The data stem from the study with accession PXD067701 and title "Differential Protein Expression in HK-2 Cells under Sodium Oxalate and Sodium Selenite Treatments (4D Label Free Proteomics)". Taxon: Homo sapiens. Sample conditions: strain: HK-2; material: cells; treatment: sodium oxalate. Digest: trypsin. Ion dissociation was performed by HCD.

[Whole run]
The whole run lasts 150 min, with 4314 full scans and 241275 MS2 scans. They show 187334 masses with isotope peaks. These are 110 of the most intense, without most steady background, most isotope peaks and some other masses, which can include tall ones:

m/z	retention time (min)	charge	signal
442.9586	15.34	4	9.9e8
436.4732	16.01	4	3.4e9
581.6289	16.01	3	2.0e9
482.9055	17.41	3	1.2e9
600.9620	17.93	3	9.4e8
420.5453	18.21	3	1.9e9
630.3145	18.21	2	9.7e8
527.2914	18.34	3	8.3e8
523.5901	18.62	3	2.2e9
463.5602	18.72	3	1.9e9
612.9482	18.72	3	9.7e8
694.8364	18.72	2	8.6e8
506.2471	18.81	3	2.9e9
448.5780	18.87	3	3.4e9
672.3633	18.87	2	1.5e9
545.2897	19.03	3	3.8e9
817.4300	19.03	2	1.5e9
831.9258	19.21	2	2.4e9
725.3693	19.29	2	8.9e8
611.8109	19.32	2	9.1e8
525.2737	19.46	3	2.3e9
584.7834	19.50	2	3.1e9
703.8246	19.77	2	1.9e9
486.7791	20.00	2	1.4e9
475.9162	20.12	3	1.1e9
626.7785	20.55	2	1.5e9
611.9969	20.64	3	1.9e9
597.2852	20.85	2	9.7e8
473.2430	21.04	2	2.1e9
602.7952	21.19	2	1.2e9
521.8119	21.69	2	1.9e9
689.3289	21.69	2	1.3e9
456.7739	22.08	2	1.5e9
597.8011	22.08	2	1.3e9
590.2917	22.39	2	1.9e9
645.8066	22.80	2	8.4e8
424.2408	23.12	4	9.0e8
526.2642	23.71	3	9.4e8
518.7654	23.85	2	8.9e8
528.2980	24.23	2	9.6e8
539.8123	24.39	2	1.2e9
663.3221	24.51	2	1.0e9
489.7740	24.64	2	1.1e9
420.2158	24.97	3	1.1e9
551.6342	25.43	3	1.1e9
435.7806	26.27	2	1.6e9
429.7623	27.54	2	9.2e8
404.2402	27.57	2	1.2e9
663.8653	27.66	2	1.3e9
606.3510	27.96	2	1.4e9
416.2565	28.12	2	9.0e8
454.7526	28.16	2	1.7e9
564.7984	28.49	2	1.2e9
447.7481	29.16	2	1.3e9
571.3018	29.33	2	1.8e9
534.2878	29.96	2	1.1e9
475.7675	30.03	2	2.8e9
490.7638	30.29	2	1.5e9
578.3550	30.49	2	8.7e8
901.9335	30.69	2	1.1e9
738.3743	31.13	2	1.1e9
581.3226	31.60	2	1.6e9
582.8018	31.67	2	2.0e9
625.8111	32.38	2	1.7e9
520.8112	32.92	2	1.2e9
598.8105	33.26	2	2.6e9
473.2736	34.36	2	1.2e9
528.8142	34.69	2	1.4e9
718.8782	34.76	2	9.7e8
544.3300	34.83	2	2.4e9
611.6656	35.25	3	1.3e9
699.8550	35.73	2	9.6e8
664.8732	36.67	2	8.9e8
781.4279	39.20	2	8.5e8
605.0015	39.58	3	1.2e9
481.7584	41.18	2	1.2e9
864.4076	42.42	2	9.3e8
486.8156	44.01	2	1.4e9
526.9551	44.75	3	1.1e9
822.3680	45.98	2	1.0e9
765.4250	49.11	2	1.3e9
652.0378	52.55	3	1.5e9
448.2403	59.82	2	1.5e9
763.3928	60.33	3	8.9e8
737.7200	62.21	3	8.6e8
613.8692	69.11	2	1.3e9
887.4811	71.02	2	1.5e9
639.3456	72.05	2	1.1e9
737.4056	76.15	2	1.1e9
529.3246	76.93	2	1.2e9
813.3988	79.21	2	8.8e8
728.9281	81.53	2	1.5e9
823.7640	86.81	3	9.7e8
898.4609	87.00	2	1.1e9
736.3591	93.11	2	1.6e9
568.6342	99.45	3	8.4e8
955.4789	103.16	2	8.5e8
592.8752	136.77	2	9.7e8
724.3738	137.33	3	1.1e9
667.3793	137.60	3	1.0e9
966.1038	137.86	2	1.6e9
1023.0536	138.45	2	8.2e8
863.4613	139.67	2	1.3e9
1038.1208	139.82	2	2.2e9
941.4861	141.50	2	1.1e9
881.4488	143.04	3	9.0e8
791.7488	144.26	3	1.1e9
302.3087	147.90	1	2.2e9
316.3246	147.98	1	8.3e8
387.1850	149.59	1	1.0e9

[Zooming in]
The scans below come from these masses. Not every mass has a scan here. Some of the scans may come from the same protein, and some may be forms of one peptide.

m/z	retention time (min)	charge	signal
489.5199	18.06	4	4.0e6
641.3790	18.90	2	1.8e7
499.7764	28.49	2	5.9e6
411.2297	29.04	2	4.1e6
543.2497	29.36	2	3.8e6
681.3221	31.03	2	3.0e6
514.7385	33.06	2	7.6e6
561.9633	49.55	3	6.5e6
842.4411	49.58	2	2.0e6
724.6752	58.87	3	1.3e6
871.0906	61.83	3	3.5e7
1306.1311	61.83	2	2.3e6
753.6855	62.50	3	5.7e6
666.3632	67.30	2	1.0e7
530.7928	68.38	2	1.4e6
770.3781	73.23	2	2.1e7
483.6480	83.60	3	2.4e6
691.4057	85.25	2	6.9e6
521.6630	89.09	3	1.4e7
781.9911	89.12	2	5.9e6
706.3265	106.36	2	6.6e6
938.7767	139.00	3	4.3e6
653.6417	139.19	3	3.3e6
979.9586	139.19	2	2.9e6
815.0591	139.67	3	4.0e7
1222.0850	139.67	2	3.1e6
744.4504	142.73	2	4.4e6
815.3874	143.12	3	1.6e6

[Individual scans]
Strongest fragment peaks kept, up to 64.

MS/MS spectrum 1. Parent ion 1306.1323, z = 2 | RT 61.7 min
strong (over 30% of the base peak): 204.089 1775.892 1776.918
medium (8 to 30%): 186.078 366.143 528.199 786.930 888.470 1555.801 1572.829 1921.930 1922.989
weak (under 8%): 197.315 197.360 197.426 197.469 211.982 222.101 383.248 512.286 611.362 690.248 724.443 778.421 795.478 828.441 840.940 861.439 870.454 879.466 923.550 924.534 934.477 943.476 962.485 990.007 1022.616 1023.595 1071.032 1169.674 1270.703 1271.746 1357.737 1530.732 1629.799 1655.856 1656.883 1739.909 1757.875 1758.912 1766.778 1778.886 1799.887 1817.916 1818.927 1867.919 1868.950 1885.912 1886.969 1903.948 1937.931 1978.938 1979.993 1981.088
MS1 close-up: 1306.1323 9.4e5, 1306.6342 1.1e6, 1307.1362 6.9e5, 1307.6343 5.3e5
Call: TNSTFVQALVEHVK plus an N-glycan near 1038 Da; its composition is open
Est. probability: 90%
Next best: none found
Source protein: Prosaposin (PSAP, P07602)
Explained peaks: ox HexNAc-H2O = 186.078 | ox HexNAc = 204.089 | ox HexHexNAc = 366.143 | y4 = 512.286 | ox Hex2HexNAc = 528.199 | y5 = 611.362 | y6 = 724.443 | Y0++ = 786.930 | y7 = 795.478 | Y1++ = 888.470 | b9 = 962.485 | Y2++ = 990.007 | y9 = 1022.616 | Y3++ = 1071.032 | y10 = 1169.674 | y11 = 1270.703 | y12 = 1357.737 | Y0 = 1572.829 | Y1 = 1775.892

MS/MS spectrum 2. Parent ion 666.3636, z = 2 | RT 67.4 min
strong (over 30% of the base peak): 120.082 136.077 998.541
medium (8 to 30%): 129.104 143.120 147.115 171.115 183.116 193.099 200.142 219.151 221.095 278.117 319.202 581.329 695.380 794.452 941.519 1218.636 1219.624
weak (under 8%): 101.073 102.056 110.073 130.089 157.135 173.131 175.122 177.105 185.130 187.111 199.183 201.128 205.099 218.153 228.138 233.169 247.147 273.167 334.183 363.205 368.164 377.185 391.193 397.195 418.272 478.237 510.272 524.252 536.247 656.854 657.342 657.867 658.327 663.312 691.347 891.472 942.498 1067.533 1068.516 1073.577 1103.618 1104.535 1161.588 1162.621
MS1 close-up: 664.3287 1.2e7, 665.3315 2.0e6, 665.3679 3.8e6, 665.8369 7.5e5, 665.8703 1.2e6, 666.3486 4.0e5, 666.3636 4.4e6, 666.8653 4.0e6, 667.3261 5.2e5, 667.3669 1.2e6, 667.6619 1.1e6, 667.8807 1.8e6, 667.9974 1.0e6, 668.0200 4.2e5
Call: LGYGFVNYVTAK
Est. probability: 99%
Next best: none found
Source protein: ELAV-like protein 1 (ELAVL1, Q15717)
Explained peaks: immonium F = 120.082 | y1-H2O = 129.104 | y1-NH3 = 130.089 | immonium Y = 136.077 | a2 = 143.120 | y1 = 147.115 | b2 = 171.115 | int GF-CO = 177.105 | int GY-CO = 193.099 | y2-H2O = 200.142 | y2-NH3 = 201.128 | int GF = 205.099 | y2 = 218.153 | int FV-CO = 219.151 | int GY = 221.095 | int FV = 247.147 | int NY = 278.117 | y3 = 319.202 | b3 = 334.183 | int YGF = 368.164 | int VNY = 377.185 | y4 = 418.272 | int NYVT = 478.237 | y5 = 581.329 | y6 = 695.380 | y7 = 794.452 | y8 = 941.519 | y9 = 998.541 | y11 = 1218.636

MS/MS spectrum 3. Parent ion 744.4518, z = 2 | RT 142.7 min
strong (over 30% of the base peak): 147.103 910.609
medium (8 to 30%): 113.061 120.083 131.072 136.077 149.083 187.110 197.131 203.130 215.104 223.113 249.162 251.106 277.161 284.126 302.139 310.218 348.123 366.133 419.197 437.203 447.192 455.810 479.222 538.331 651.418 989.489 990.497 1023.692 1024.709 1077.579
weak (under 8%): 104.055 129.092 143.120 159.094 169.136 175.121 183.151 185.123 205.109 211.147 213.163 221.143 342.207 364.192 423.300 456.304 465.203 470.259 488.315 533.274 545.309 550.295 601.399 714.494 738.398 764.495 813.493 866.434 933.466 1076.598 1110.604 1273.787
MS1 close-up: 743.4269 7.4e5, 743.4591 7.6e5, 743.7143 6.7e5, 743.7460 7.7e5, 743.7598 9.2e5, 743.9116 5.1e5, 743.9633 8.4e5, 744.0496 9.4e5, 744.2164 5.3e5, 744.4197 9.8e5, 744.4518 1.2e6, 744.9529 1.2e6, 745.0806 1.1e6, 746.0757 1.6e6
Call: VDSYLPVILDIIK
Est. probability: 99%
Next best: none found
Source protein: Prosaposin (PSAP, P07602)
Explained peaks: immonium Y = 136.077 | a2 = 187.110 | b2 = 215.104 | b3-H2O = 284.126 | b3 = 302.139 | int LPV = 310.218 | int ILD = 342.207 | int DSY-H2O = 348.123 | int SYL = 364.192 | int DSY = 366.133 | int LPVI = 423.300 | b4-H2O = 447.192 | y8++ = 455.810 | b4 = 465.203 | int DSYL = 479.222 | y4 = 488.315 | int PVILD = 538.331 | y5 = 601.399 | int PVILDI = 651.418 | y6 = 714.494 | y8 = 910.609 | y9 = 1023.692 | y11 = 1273.787

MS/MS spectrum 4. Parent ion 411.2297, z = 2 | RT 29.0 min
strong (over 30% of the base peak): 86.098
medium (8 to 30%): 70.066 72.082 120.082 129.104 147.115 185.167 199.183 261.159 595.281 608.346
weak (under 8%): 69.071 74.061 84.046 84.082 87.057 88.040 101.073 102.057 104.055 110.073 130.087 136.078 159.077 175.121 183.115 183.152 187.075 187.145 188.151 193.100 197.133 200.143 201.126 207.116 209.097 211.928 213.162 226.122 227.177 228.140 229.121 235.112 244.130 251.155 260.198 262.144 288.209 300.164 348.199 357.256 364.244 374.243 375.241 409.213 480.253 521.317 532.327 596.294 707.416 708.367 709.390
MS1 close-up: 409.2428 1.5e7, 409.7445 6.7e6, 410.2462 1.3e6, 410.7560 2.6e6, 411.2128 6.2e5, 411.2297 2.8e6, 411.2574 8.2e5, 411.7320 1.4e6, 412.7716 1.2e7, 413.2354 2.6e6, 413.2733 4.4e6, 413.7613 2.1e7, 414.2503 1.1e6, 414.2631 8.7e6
Call: ILDAFDK
Est. probability: 99%
Next best: none found
Source protein: Prosaposin (PSAP, P07602)
Explained peaks: immonium K-NH3 = 84.082 | immonium L/I = 86.098 | immonium D = 88.040 | immonium F = 120.082 | y1-H2O = 129.104 | y1-NH3 = 130.087 | y1 = 147.115 | int DA-CO = 159.077 | int DA = 187.075 | a2 = 199.183 | int LD-CO = 201.126 | b2 = 227.177 | int LD = 229.121 | y2-H2O = 244.130 | y2 = 262.144 | y3 = 409.213 | y4 = 480.253 | y5 = 595.281 | y6 = 708.367

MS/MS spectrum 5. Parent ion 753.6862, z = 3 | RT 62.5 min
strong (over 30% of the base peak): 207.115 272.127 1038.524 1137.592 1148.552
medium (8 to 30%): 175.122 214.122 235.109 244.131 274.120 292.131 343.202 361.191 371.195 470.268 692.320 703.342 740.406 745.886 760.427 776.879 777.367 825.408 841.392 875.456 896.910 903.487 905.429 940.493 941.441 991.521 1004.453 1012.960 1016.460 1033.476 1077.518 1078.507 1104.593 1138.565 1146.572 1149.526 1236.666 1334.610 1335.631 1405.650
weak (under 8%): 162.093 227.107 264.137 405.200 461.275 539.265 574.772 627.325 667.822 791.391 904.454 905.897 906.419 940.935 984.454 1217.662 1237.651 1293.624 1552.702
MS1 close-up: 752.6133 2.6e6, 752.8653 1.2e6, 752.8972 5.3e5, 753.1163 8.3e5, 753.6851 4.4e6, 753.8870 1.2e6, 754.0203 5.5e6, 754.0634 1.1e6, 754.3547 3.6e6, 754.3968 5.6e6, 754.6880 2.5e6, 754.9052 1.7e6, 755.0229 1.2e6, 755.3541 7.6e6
Call: SFGSAQEFAWAHDSSEYAIR
Est. probability: 99%
Next best: none found
Source protein: Coatomer subunit beta' (COPB2, P35606)
Explained peaks: y1 = 175.122 | a2 = 207.115 | b2 = 235.109 | a3 = 264.137 | b3-H2O = 274.120 | b3 = 292.131 | y9++ = 539.265 | y10++ = 574.772 | y11++ = 667.822 | y12++ = 703.342 | y13++ = 776.879 | y7 = 825.408 | y14++ = 841.392 | y15-NH3++ = 896.910 | y15++ = 905.429 | y16++ = 940.935 | y17++ = 984.454 | y18-NH3++ = 1004.453 | y18++ = 1012.960 | y9 = 1077.518 | y10 = 1148.552 | y11 = 1334.610 | y12 = 1405.650 | y13 = 1552.702

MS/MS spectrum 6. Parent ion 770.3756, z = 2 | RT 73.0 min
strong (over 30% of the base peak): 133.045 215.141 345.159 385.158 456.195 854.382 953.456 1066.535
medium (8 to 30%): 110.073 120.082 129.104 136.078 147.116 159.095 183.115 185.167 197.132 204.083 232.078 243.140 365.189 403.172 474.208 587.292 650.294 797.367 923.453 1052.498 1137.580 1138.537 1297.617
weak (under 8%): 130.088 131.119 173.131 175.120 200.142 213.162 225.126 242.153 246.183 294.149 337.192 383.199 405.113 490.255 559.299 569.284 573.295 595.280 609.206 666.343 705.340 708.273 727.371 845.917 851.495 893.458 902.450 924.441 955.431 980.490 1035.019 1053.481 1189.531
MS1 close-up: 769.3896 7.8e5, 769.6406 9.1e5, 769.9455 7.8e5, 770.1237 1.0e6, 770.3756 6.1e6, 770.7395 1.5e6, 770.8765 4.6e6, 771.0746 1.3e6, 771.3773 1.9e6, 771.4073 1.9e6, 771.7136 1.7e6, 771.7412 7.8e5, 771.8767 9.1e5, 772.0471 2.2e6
Call: EIC[+57.0215]ALVGFC[+57.0215]DEVK
Est. probability: 99%
Next best: none found
Source protein: Prosaposin (PSAP, P07602)
Explained peaks: immonium F = 120.082 | y1-H2O = 129.104 | y1-NH3 = 130.088 | immonium C(cam) = 133.045 | y1 = 147.116 | int LV-CO = 185.167 | int C[+57.0215]A-CO = 204.083 | int LV = 213.162 | a2 = 215.141 | b2-H2O = 225.126 | int C[+57.0215]A = 232.078 | b2 = 243.140 | y2 = 246.183 | b3-H2O = 385.158 | b3 = 403.172 | int C[+57.0215]DE = 405.113 | b4-H2O = 456.195 | b4 = 474.208 | y4 = 490.255 | a5 = 559.299 | y10++ = 569.284 | b5 = 587.292 | y5 = 650.294 | y6 = 797.367 | y7 = 854.382 | y8 = 953.456 | y9 = 1066.535 | y10 = 1137.580 | y11 = 1297.617

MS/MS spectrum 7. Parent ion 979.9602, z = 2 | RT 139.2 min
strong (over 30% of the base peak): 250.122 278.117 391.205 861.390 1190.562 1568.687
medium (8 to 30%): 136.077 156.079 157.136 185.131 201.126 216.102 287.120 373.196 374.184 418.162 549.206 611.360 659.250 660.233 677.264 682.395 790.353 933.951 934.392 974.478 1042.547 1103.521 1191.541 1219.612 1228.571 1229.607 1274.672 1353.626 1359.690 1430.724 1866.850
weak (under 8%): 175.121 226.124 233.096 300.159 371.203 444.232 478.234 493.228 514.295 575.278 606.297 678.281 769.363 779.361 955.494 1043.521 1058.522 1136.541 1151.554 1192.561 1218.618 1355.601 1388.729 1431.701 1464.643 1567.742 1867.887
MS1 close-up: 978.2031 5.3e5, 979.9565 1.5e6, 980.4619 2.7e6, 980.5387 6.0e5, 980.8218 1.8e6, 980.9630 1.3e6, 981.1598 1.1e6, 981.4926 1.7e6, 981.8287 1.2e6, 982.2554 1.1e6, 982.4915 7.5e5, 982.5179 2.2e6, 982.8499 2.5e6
Call: NYISQYSEIAIQMMMH
Est. probability: 99%
Next best: none found
Source protein: Prosaposin (PSAP, P07602)
Explained peaks: immonium Y = 136.077 | y1 = 156.079 | int IA-CO = 157.136 | int IA = 185.131 | int IS = 201.126 | int SQ = 216.102 | a2 = 250.122 | b2 = 278.117 | y2 = 287.120 | b3-H2O = 373.196 | b3 = 391.205 | y3 = 418.162 | int AIQM = 444.232 | b4 = 478.234 | y4 = 549.206 | b5 = 606.297 | y5-NH3 = 660.233 | y5 = 677.264 | b6 = 769.363 | y6 = 790.353 | y7 = 861.390 | y8 = 974.478 | y9 = 1103.521 | b10-H2O = 1151.554 | y10 = 1190.562 | y11 = 1353.626 | y12-NH3 = 1464.643

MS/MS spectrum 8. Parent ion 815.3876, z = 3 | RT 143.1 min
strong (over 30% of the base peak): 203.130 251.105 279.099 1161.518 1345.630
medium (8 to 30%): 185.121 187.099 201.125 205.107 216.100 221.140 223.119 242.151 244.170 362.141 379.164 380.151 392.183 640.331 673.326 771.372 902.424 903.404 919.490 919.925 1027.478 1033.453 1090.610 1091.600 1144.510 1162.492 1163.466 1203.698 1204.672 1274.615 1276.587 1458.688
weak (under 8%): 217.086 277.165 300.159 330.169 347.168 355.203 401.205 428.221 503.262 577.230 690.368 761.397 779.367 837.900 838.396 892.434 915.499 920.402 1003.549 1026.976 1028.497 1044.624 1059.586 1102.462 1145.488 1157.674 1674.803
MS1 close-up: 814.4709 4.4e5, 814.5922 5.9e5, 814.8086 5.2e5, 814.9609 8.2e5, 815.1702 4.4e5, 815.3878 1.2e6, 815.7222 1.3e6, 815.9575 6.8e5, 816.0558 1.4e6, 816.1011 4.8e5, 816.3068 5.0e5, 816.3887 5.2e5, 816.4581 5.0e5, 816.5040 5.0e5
Call: N[+0.9840]YISQYSEIAIQMMMHMQPK
Est. probability: 95%
Next best: none found
Source protein: Prosaposin (PSAP, P07602)
Explained peaks: int IS = 201.125 | int SQ = 216.100 | int IQ = 242.151 | y2 = 244.170 | a2 = 251.105 | b2 = 279.099 | int SEI = 330.169 | y3-NH3 = 355.203 | int SQY = 379.164 | b3 = 392.183 | int SEIA = 401.205 | y4 = 503.262 | y5 = 640.331 | y11++ = 673.326 | y6 = 771.372 | y14++ = 837.900 | y14++ isotope = 838.396 | y7 = 902.424 | y17++ = 1026.976 | y17++ isotope = 1027.478 | y8 = 1033.453 | y9 = 1161.518 | y10 = 1274.615 | y11 = 1345.630 | y12 = 1458.688 | y14 = 1674.803

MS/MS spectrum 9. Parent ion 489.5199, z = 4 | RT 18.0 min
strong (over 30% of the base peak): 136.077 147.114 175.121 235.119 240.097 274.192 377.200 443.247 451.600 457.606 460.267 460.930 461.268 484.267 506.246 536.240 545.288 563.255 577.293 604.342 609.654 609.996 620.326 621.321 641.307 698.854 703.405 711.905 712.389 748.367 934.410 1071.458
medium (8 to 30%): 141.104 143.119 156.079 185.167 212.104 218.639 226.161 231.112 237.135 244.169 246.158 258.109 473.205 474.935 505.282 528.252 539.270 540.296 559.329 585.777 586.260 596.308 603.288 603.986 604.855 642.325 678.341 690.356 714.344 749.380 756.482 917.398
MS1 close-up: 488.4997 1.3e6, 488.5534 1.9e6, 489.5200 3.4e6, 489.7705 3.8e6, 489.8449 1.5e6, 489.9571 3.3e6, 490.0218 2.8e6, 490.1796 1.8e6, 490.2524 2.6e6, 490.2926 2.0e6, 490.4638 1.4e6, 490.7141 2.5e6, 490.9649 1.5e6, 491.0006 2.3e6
Call: KPPHVILVHGEQNEMAR
Est. probability: 99%
Next best: none found
Source protein: Cleavage and polyadenylation specificity factor subunit 3 (CPSF3, Q9UKF6)
Explained peaks: y1 = 175.121 | y2 = 246.158 | y3 = 377.200 | b4-NH3 = 443.247 | b4 = 460.267 | y4 = 506.246 | y9++ = 536.240 | b5 = 559.329 | y15+++ = 577.293 | y10++ = 585.777 | b11++ = 604.342 | y16+++ = 609.654 | y11++ = 642.325 | y12-NH3++ = 690.356 | y12++ = 698.854 | y8-NH3 = 917.398 | y8 = 934.410 | y9 = 1071.458

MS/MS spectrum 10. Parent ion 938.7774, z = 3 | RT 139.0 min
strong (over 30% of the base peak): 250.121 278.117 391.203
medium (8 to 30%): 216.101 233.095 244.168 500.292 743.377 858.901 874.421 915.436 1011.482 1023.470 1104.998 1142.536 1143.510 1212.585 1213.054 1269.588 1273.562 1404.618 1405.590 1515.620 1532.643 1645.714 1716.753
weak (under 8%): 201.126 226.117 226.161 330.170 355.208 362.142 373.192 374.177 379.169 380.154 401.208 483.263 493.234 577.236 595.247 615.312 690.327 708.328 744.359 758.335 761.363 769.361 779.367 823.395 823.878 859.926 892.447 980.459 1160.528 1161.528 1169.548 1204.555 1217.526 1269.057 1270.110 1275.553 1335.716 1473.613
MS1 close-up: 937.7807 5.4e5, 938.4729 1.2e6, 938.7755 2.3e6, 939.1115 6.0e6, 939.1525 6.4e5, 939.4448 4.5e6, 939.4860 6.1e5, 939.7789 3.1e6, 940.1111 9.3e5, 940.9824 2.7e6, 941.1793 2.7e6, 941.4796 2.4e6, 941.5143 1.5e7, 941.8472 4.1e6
Relative to scan 7, the neutral mass is about 855.40 Da heavier. Shared peaks include that scan's b2, b3 and b6. Shifted by that mass: scan 7's y1 to 1011.482 (y8 here), y2 to 1142.536 (y9 here), y3 to 1273.562 (y10 here), y4 to 1404.618 (y11 here), y5 to 1532.643 (y12 here).
Call: NYISQYSEIAIQMMMHMQDQQPK
Est. probability: 99%
Next best: none found
Source protein: a variant or close relative of Prosaposin (PSAP, P07602)
Explained peaks: int IS = 201.126 | int SQ = 216.101 | y2 = 244.168 | a2 = 250.121 | b2 = 278.117 | int SEI = 330.170 | y3-NH3 = 355.208 | b3-H2O = 373.192 | b3-NH3 = 374.177 | b3 = 391.203 | int SEIA = 401.208 | y4-NH3 = 483.263 | int YSEI = 493.234 | y4 = 500.292 | y5 = 615.312 | y6 = 743.377 | y12-NH3++ = 758.335 | b6 = 769.361 | y13++ = 823.395 | y14++ = 858.901 | y7 = 874.421 | y15++ = 915.436 | y8 = 1011.482 | y17++ = 1023.470 | y18++ = 1104.998 | y9 = 1142.536 | y19-NH3++ = 1160.528 | b10 = 1169.548 | b20-H2O++ = 1213.054 | y10 = 1273.562 | y11 = 1404.618 | y12-NH3 = 1515.620 | y12 = 1532.643 | y13 = 1645.714 | y14 = 1716.753

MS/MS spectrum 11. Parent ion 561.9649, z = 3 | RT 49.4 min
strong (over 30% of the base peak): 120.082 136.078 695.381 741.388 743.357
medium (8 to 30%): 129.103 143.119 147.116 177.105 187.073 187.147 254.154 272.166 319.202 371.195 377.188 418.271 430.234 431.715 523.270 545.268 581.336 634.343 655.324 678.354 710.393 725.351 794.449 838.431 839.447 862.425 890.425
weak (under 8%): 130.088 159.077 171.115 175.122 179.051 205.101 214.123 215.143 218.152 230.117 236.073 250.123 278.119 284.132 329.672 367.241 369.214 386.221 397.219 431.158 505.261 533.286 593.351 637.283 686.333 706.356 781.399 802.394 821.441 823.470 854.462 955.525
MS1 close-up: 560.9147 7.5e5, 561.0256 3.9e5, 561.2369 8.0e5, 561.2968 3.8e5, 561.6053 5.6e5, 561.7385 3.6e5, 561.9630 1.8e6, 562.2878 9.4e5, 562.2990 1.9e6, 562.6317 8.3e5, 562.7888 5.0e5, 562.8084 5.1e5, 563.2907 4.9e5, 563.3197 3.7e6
Relative to scan 2, the neutral mass is about 352.16 Da heavier. Recurring here: that scan's y1, y2, y3, y4, y5, y6 and y7. Moved by the same mass: scan 2's b2 to 523.270 (b6 here), b3 to 686.333 (b7 here).
Call: AGHSLGYGFVNYVTAK
Est. probability: 99%
Next best: none found
Source protein: ELAV-like protein 1 (ELAVL1, Q15717)
Explained peaks: immonium F = 120.082 | y1-H2O = 129.103 | y1-NH3 = 130.088 | immonium Y = 136.078 | int LG-CO = 143.119 | y1 = 147.116 | int LG = 171.115 | int GF-CO = 177.105 | int GF = 205.101 | int VN = 214.123 | y2 = 218.152 | int NY-CO = 250.123 | int VTA-H2O = 254.154 | int VTA = 272.166 | int NY = 278.119 | y3 = 319.202 | int VNY = 377.188 | y4 = 418.271 | b6-H2O = 505.261 | b6 = 523.270 | y5 = 581.336 | y6-NH3 = 678.354 | b7 = 686.333 | y6 = 695.381 | b8-H2O = 725.351 | b8 = 743.357 | y7 = 794.449 | a9 = 862.425 | b9 = 890.425

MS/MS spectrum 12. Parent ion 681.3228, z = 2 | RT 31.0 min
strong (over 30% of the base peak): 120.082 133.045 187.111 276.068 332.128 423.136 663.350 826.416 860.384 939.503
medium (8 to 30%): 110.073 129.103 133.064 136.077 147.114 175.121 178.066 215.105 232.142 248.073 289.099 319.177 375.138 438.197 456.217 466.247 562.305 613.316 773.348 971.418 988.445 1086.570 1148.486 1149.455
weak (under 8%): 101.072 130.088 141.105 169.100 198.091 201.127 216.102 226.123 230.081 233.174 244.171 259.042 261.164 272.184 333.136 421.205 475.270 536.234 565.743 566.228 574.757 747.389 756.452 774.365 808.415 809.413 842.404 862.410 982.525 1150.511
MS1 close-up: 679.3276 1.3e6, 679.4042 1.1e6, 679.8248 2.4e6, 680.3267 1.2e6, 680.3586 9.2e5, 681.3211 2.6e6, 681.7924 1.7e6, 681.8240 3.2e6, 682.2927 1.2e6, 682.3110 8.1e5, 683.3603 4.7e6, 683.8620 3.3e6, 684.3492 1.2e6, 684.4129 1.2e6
Call: DC[+57.0215]FIYTSSVNR
Est. probability: 99%
Next best: none found
Source protein: Coatomer subunit beta' (COPB2, P35606)
Explained peaks: immonium F = 120.082 | immonium C(cam) = 133.045 | immonium Y = 136.077 | int SV-H2O = 169.100 | y1 = 175.121 | int SV = 187.111 | a2 = 248.073 | int FI = 261.164 | b2 = 276.068 | b3 = 423.136 | y4 = 475.270 | y5 = 562.305 | y6 = 663.350 | y7 = 826.416 | y8 = 939.503 | y9 = 1086.570

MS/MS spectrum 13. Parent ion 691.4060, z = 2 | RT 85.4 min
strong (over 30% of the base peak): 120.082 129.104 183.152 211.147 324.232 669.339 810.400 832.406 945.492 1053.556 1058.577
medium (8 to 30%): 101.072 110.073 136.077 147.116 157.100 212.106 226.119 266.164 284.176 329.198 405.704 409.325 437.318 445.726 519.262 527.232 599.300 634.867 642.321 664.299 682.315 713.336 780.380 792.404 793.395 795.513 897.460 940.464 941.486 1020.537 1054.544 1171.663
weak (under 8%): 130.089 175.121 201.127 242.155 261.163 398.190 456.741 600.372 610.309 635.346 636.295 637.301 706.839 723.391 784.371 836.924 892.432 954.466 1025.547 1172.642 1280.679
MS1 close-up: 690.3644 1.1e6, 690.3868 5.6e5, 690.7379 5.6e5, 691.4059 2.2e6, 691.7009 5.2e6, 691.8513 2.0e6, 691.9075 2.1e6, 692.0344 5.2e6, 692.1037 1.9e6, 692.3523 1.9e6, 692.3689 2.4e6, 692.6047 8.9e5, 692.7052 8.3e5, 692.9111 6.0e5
Call: IPLLLYPQDGPR
Est. probability: 99%
Next best: none found
Source protein: Prosaposin (PSAP, P07602)
Explained peaks: immonium Q = 101.072 | immonium Y = 136.077 | y1 = 175.121 | a2 = 183.152 | b2 = 211.147 | b3 = 324.232 | y3 = 329.198 | a4 = 409.325 | b4 = 437.318 | y11++ = 634.867 | y6 = 669.339 | y7 = 832.406 | y8 = 945.492 | y9 = 1058.577 | y10 = 1171.663

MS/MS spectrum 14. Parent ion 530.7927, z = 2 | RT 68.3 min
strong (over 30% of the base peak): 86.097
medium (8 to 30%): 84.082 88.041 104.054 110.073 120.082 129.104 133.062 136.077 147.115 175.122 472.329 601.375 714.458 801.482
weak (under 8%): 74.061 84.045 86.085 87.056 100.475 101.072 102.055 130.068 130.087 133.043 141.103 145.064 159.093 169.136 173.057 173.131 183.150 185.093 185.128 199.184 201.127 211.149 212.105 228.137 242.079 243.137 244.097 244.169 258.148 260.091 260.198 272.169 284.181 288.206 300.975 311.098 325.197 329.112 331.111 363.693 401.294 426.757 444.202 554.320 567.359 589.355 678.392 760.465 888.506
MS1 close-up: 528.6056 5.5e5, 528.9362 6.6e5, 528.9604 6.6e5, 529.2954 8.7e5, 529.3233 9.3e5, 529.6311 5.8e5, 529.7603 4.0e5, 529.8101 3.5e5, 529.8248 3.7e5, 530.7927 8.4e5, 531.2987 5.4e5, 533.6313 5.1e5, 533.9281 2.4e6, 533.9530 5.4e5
Call: DGSSLEALLR
Est. probability: 99%
Next best: none found
Source protein: Zinc finger protein ubi-d4 (DPF2, Q92785)
Explained peaks: immonium E-H2O = 84.045 | immonium L/I = 86.097 | a1 = 88.041 | immonium E = 102.055 | a2 = 145.064 | b2 = 173.057 | int SL-CO = 173.131 | y1 = 175.122 | int SL = 201.127 | b3-H2O = 242.079 | int LE = 243.137 | b3 = 260.091 | y2 = 288.206 | b4-H2O = 329.112 | y3 = 401.294 | y4 = 472.329 | y5 = 601.375 | y6 = 714.458 | y7 = 801.482

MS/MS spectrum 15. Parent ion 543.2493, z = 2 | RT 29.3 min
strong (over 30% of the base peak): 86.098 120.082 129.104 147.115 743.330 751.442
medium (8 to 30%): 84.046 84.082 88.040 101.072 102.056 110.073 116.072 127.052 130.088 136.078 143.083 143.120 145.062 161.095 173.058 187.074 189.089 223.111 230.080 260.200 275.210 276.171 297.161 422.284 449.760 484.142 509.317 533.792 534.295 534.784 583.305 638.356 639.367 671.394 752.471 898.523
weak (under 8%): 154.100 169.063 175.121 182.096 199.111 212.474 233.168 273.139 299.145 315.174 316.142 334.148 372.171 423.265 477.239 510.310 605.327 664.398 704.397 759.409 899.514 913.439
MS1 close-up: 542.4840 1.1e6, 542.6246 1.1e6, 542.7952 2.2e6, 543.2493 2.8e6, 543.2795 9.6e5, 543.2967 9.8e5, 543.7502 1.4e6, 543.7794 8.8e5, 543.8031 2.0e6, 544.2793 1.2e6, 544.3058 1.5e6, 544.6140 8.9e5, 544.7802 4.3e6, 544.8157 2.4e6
Call: GDGLC[+57.0215]C[+57.0215]YLK
Est. probability: 99%
Next best: none found
Source protein: 17S U2 SnRNP complex component HTATSF1 (HTATSF1, O43719)
Explained peaks: immonium K-NH3 = 84.082 | immonium L/I = 86.098 | immonium D = 88.040 | y1-H2O = 129.104 | y1-NH3 = 130.088 | immonium Y = 136.078 | a2 = 145.062 | y1 = 147.115 | b2 = 173.058 | b3 = 230.080 | y2 = 260.200 | y5++ = 372.171 | y3 = 423.265 | int C[+57.0215]C[+57.0215]Y = 484.142 | y4 = 583.305 | y5 = 743.330 | y7 = 913.439
Further peaks fit a co-eluting peptide: EGFLESFKK/2 at m/z 542.80, with b2 = 187.074 | y2 = 275.210 | y3 = 422.284 | y4 = 509.317 | y5 = 638.356 | y6 = 751.442

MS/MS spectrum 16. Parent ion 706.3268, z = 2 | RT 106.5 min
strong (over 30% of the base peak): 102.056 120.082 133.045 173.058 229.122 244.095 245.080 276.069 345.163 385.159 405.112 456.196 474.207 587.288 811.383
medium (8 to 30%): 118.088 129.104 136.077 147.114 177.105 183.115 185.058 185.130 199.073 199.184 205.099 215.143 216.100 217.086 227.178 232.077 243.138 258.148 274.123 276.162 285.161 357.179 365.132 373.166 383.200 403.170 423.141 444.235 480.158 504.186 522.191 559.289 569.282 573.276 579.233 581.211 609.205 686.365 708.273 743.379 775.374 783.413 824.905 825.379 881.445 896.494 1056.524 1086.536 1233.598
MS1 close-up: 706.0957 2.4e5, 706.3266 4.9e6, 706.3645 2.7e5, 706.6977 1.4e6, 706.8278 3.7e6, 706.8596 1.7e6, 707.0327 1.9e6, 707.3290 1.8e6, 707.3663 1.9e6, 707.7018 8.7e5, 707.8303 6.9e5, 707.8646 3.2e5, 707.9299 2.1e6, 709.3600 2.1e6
Compared with scan 6, the neutral mass is about 128.10 Da lighter. Recurring here: that scan's b2, b3, b4 and b5. Shifted by that mass: scan 6's y2 to 118.088 (y1 here), y5 to 522.191 (y4 here).
Call: EIC[+57.0215]ALVGFC[+57.0215]DEV
Est. probability: 99%
Next best: none found
Source protein: Prosaposin (PSAP, P07602)
Explained peaks: a1 = 102.056 | y1 = 118.088 | immonium F = 120.082 | immonium C(cam) = 133.045 | a2 = 215.143 | y2-H2O = 229.122 | b2 = 243.138 | int IC[+57.0215]A = 345.163 | int GFC[+57.0215] = 365.132 | b3-H2O = 385.159 | b3 = 403.170 | int C[+57.0215]DE = 405.112 | int FC[+57.0215]D = 423.141 | int C[+57.0215]ALV = 444.235 | b4-H2O = 456.196 | b4 = 474.207 | int GFC[+57.0215]D = 480.158 | y4-H2O = 504.186 | y4 = 522.191 | b5-H2O = 569.282 | b5 = 587.288 | b6 = 686.365 | y6-H2O = 708.273 | b7 = 743.379

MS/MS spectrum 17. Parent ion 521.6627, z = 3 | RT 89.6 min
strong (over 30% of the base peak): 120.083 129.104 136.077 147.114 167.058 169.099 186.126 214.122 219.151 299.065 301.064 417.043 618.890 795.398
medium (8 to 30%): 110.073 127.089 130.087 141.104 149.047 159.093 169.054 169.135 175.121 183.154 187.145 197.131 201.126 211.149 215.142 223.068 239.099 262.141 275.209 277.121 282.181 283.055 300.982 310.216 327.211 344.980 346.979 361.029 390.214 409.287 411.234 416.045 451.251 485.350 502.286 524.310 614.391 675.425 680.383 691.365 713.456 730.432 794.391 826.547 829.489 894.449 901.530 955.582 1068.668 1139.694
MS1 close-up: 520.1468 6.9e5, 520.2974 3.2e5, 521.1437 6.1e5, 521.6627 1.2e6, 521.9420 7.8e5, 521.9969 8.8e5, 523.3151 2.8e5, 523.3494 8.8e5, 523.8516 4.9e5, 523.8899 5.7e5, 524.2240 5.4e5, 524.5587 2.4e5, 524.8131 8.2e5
Call: NVIPALELVEPIKK
Est. probability: 99%
Next best: none found
Source protein: Prosaposin (PSAP, P07602)
Explained peaks: y1-H2O = 129.104 | y1-NH3 = 130.087 | y1 = 147.114 | a2 = 186.126 | b2 = 214.122 | y2 = 275.209 | int IPA = 282.181 | int VIP = 310.216 | b3 = 327.211 | y4 = 485.350 | int PALEL = 524.310 | y5 = 614.391 | y11++ = 618.890 | y12++ = 675.425 | y6 = 713.456 | y7 = 826.547 | y8 = 955.582 | y9 = 1068.668 | y10 = 1139.694

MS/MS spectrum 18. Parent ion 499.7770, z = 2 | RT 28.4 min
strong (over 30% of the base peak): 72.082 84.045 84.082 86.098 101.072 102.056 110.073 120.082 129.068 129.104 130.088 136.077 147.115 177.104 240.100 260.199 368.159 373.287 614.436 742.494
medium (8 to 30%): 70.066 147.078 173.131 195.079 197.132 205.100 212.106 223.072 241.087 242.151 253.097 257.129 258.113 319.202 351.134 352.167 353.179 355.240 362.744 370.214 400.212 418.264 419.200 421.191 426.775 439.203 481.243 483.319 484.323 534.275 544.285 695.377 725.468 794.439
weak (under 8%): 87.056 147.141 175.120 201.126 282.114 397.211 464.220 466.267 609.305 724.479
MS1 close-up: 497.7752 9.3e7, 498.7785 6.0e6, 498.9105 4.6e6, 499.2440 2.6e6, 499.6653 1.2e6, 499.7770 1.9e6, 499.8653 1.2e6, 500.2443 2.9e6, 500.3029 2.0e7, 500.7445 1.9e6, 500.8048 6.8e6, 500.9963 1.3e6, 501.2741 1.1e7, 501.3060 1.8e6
Relative to scan 2, the neutral mass is about 333.17 Da lighter. The peaks in common include scan 2's y1, y3, y4, y6 and y7.
Call: GFVNYVTAK
Est. probability: 98%
Next best: none found
Source protein: ELAV-like protein 1 (ELAVL1, Q15717)
Explained peaks: immonium V = 72.082 | immonium K-NH3 = 84.082 | immonium N = 87.056 | immonium F = 120.082 | y1-H2O = 129.104 | y1-NH3 = 130.088 | immonium Y = 136.077 | y1 = 147.115 | a2 = 177.104 | y2-NH3 = 201.126 | b2 = 205.100 | y3 = 319.202 | y4 = 418.264 | y6 = 695.377 | y7 = 794.439

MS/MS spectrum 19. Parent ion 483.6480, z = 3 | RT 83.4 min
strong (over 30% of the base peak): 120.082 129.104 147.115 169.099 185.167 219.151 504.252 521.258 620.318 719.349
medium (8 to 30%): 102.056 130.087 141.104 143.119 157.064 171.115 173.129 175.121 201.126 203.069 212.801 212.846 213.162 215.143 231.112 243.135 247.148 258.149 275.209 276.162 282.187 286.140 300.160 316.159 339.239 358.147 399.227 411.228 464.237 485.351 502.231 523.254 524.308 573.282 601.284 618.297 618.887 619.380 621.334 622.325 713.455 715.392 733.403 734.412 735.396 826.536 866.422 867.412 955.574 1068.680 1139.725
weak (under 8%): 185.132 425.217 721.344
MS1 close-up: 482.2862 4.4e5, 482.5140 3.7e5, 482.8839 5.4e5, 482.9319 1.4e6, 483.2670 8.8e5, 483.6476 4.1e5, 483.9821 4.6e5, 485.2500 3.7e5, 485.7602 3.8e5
Relative to scan 17, the neutral mass is about 114.04 Da lighter. Recurring here: scan 17's y1, y2, y4, y6, y7, y8, y9 and y11++. Moved by the same mass: scan 17's b3 to 213.162 (b2 here).
Call: VIPALELVEPIKK
Est. probability: 99%
Next best: none found
Source protein: Prosaposin (PSAP, P07602)
Explained peaks: immonium E = 102.056 | y1-H2O = 129.104 | y1-NH3 = 130.087 | y1 = 147.115 | a2 = 185.167 | b2 = 213.162 | y2 = 275.209 | int PALE = 411.228 | y4 = 485.351 | y11++ = 618.887 | y6 = 713.455 | y7 = 826.536 | y8 = 955.574 | y9 = 1068.680 | y10 = 1139.725

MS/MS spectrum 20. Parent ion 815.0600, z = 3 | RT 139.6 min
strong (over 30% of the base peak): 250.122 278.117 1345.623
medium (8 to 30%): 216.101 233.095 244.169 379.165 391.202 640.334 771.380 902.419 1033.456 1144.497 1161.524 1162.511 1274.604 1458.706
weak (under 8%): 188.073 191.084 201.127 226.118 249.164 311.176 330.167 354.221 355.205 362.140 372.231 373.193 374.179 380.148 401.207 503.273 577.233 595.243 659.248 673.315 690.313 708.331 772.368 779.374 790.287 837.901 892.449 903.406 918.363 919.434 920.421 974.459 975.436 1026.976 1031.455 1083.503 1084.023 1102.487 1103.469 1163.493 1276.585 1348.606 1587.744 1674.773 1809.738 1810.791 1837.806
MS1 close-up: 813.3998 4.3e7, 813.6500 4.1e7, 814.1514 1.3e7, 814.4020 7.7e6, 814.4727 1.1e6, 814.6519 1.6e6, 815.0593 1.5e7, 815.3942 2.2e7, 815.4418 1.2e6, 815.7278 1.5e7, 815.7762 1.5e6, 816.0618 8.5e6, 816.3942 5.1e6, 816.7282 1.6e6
Relative to scan 8, this peptide measures about 0.98 Da lighter. Shared peaks include that scan's y9, y10, y11, y11++, y12, y14, y14++ and y17++. Shifted by that mass: scan 8's b2 to 278.117, b3 to 391.202.
Call: NYISQYSEIAIQMMMHMQPK
Est. probability: 99%
Next best: none found
Source protein: Prosaposin (PSAP, P07602)
Explained peaks: int IS = 201.127 | int SQ = 216.101 | y2 = 244.169 | a2 = 250.122 | b2 = 278.117 | int SEI = 330.167 | y3-NH3 = 355.205 | int YSE-H2O = 362.140 | y3 = 372.231 | b3-H2O = 373.193 | b3-NH3 = 374.179 | int SQY = 379.165 | int YSE = 380.148 | b3 = 391.202 | int SEIA = 401.207 | y4 = 503.273 | y5 = 640.334 | y11++ = 673.315 | y6 = 771.380 | y14++ = 837.901 | y7 = 902.419 | y15++ = 919.434 | y16-H2O++ = 974.459 | y17++ = 1026.976 | y8 = 1033.456 | y18++ = 1083.503 | y9-NH3 = 1144.497 | y9 = 1161.524 | y10 = 1274.604 | y11 = 1345.623 | y12 = 1458.706 | y13 = 1587.744 | y14 = 1674.773

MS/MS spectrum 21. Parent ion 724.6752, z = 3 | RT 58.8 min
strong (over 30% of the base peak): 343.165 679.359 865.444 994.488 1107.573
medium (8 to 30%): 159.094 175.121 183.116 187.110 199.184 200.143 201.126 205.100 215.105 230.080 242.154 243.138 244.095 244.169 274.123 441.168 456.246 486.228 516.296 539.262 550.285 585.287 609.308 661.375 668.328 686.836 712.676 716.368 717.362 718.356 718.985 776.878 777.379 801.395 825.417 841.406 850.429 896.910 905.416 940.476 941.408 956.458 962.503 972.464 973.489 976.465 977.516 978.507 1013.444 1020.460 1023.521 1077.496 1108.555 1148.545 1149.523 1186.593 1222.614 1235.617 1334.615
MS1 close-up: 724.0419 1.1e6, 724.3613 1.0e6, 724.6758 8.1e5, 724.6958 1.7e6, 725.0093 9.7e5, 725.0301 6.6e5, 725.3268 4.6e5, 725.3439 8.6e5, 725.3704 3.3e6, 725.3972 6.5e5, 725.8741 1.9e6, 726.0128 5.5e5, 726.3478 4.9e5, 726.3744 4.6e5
Compared with scan 5, the neutral mass is about 87.03 Da lighter. Recurring here: that scan's y7, y9, y9++, y10, y11, y13++, y14++ and y15++. Shifted by that mass: scan 5's b3 to 205.100 (b2 here).
Call: FGSAQEFAWAHDSSEYAIR
Est. probability: 90%
Next best: none found
Source protein: Coatomer subunit beta' (COPB2, P35606)
Explained peaks: immonium W = 159.094 | y1 = 175.121 | b2 = 205.100 | b3-H2O = 274.123 | y9++ = 539.262 | precursor-NH3+++ = 718.985 | y13++ = 776.878 | y13++ isotope = 777.379 | y7 = 825.417 | y14++ = 841.406 | y15-NH3++ = 896.910 | y15++ = 905.416 | y9 = 1077.496 | y10 = 1148.545 | y11 = 1334.615

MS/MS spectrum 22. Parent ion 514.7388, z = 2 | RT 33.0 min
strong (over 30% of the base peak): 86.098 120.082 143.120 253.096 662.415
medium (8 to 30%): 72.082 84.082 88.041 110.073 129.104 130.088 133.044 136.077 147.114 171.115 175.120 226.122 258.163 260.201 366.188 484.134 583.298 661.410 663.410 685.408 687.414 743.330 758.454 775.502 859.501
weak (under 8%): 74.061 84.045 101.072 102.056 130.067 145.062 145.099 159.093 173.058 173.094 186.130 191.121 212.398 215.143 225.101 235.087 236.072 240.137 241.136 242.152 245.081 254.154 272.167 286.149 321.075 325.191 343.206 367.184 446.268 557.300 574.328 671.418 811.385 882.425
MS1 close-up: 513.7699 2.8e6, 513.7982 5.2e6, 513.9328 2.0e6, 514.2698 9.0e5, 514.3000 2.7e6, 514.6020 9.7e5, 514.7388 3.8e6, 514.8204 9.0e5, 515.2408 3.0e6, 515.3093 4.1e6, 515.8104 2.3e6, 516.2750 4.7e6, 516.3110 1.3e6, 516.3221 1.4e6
Against scan 15, the neutral mass is about 57.02 Da lighter. Shared peaks include scan 15's y1, y2, y4 and y5. Shifted by that mass: that scan's b3 to 173.058 (b2 here).
Call: DGLC[+57.0215]C[+57.0215]YLK
Est. probability: 98%
Next best: none found
Source protein: 17S U2 SnRNP complex component HTATSF1 (HTATSF1, O43719)
Explained peaks: immonium K-NH3 = 84.082 | immonium L/I = 86.098 | a1 = 88.041 | y1-H2O = 129.104 | y1-NH3 = 130.088 | immonium C(cam) = 133.044 | immonium Y = 136.077 | a2 = 145.062 | y1 = 147.114 | b2 = 173.058 | y2 = 260.201 | y4 = 583.298 | y5 = 743.330

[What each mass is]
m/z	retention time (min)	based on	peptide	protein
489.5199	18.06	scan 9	KPPHVILVHGEQNEMAR	CPSF3
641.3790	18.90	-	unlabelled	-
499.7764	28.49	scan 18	GFVNYVTAK	ELAVL1
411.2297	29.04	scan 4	ILDAFDK	PSAP
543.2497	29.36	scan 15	GDGLC[+57.0215]C[+57.0215]YLK	HTATSF1
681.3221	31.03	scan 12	DC[+57.0215]FIYTSSVNR	COPB2
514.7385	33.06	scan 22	DGLC[+57.0215]C[+57.0215]YLK	HTATSF1
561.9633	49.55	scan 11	AGHSLGYGFVNYVTAK	ELAVL1
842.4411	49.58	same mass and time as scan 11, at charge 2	AGHSLGYGFVNYVTAK	ELAVL1
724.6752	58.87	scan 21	FGSAQEFAWAHDSSEYAIR	COPB2
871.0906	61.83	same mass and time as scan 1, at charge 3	TNSTFVQALVEHVK, glycosylated (about 1038 Da of glycan, composition uncertain)	PSAP
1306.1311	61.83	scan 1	TNSTFVQALVEHVK with an N-glycan of about 1038 Da, composition not settled	PSAP
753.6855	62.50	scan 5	SFGSAQEFAWAHDSSEYAIR	COPB2
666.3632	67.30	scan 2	LGYGFVNYVTAK	ELAVL1
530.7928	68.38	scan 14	DGSSLEALLR	DPF2
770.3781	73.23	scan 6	EIC[+57.0215]ALVGFC[+57.0215]DEVK	PSAP
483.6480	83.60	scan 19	VIPALELVEPIKK	PSAP
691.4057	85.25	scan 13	IPLLLYPQDGPR	PSAP
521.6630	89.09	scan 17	NVIPALELVEPIKK	PSAP
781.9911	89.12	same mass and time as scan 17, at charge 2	NVIPALELVEPIKK	PSAP
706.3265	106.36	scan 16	EIC[+57.0215]ALVGFC[+57.0215]DEV	PSAP
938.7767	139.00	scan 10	NYISQYSEIAIQMMMHMQDQQPK	a variant or close relative of PSAP
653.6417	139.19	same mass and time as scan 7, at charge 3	NYISQYSEIAIQMMMH	PSAP
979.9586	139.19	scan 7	NYISQYSEIAIQMMMH	PSAP
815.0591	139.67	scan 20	NYISQYSEIAIQMMMHMQPK	PSAP
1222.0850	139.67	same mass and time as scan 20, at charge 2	NYISQYSEIAIQMMMHMQPK	PSAP
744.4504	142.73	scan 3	VDSYLPVILDIIK	PSAP
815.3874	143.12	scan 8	N[+0.9840]YISQYSEIAIQMMMHMQPK	PSAP

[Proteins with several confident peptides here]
- Scans 1, 3, 4, 6, 7, 8, 10, 13, 16, 17, 19 and 20: 11 peptides of Prosaposin (PSAP, P07602) or of its close relatives.
- Scans 2, 11 and 18: 3 peptides of ELAV-like protein 1 (ELAVL1, Q15717). These scans cover residues 57-72 of its 326 residues.
- Scans 5, 12 and 21: 3 peptides of Coatomer subunit beta' (COPB2, P35606). These scans cover residues 387-406 and 532-542 of its 906 residues.
- Scans 15 and 22: 2 peptides of 17S U2 SnRNP complex component HTATSF1 (HTATSF1, O43719). These scans cover residues 182-190 of its 755 residues.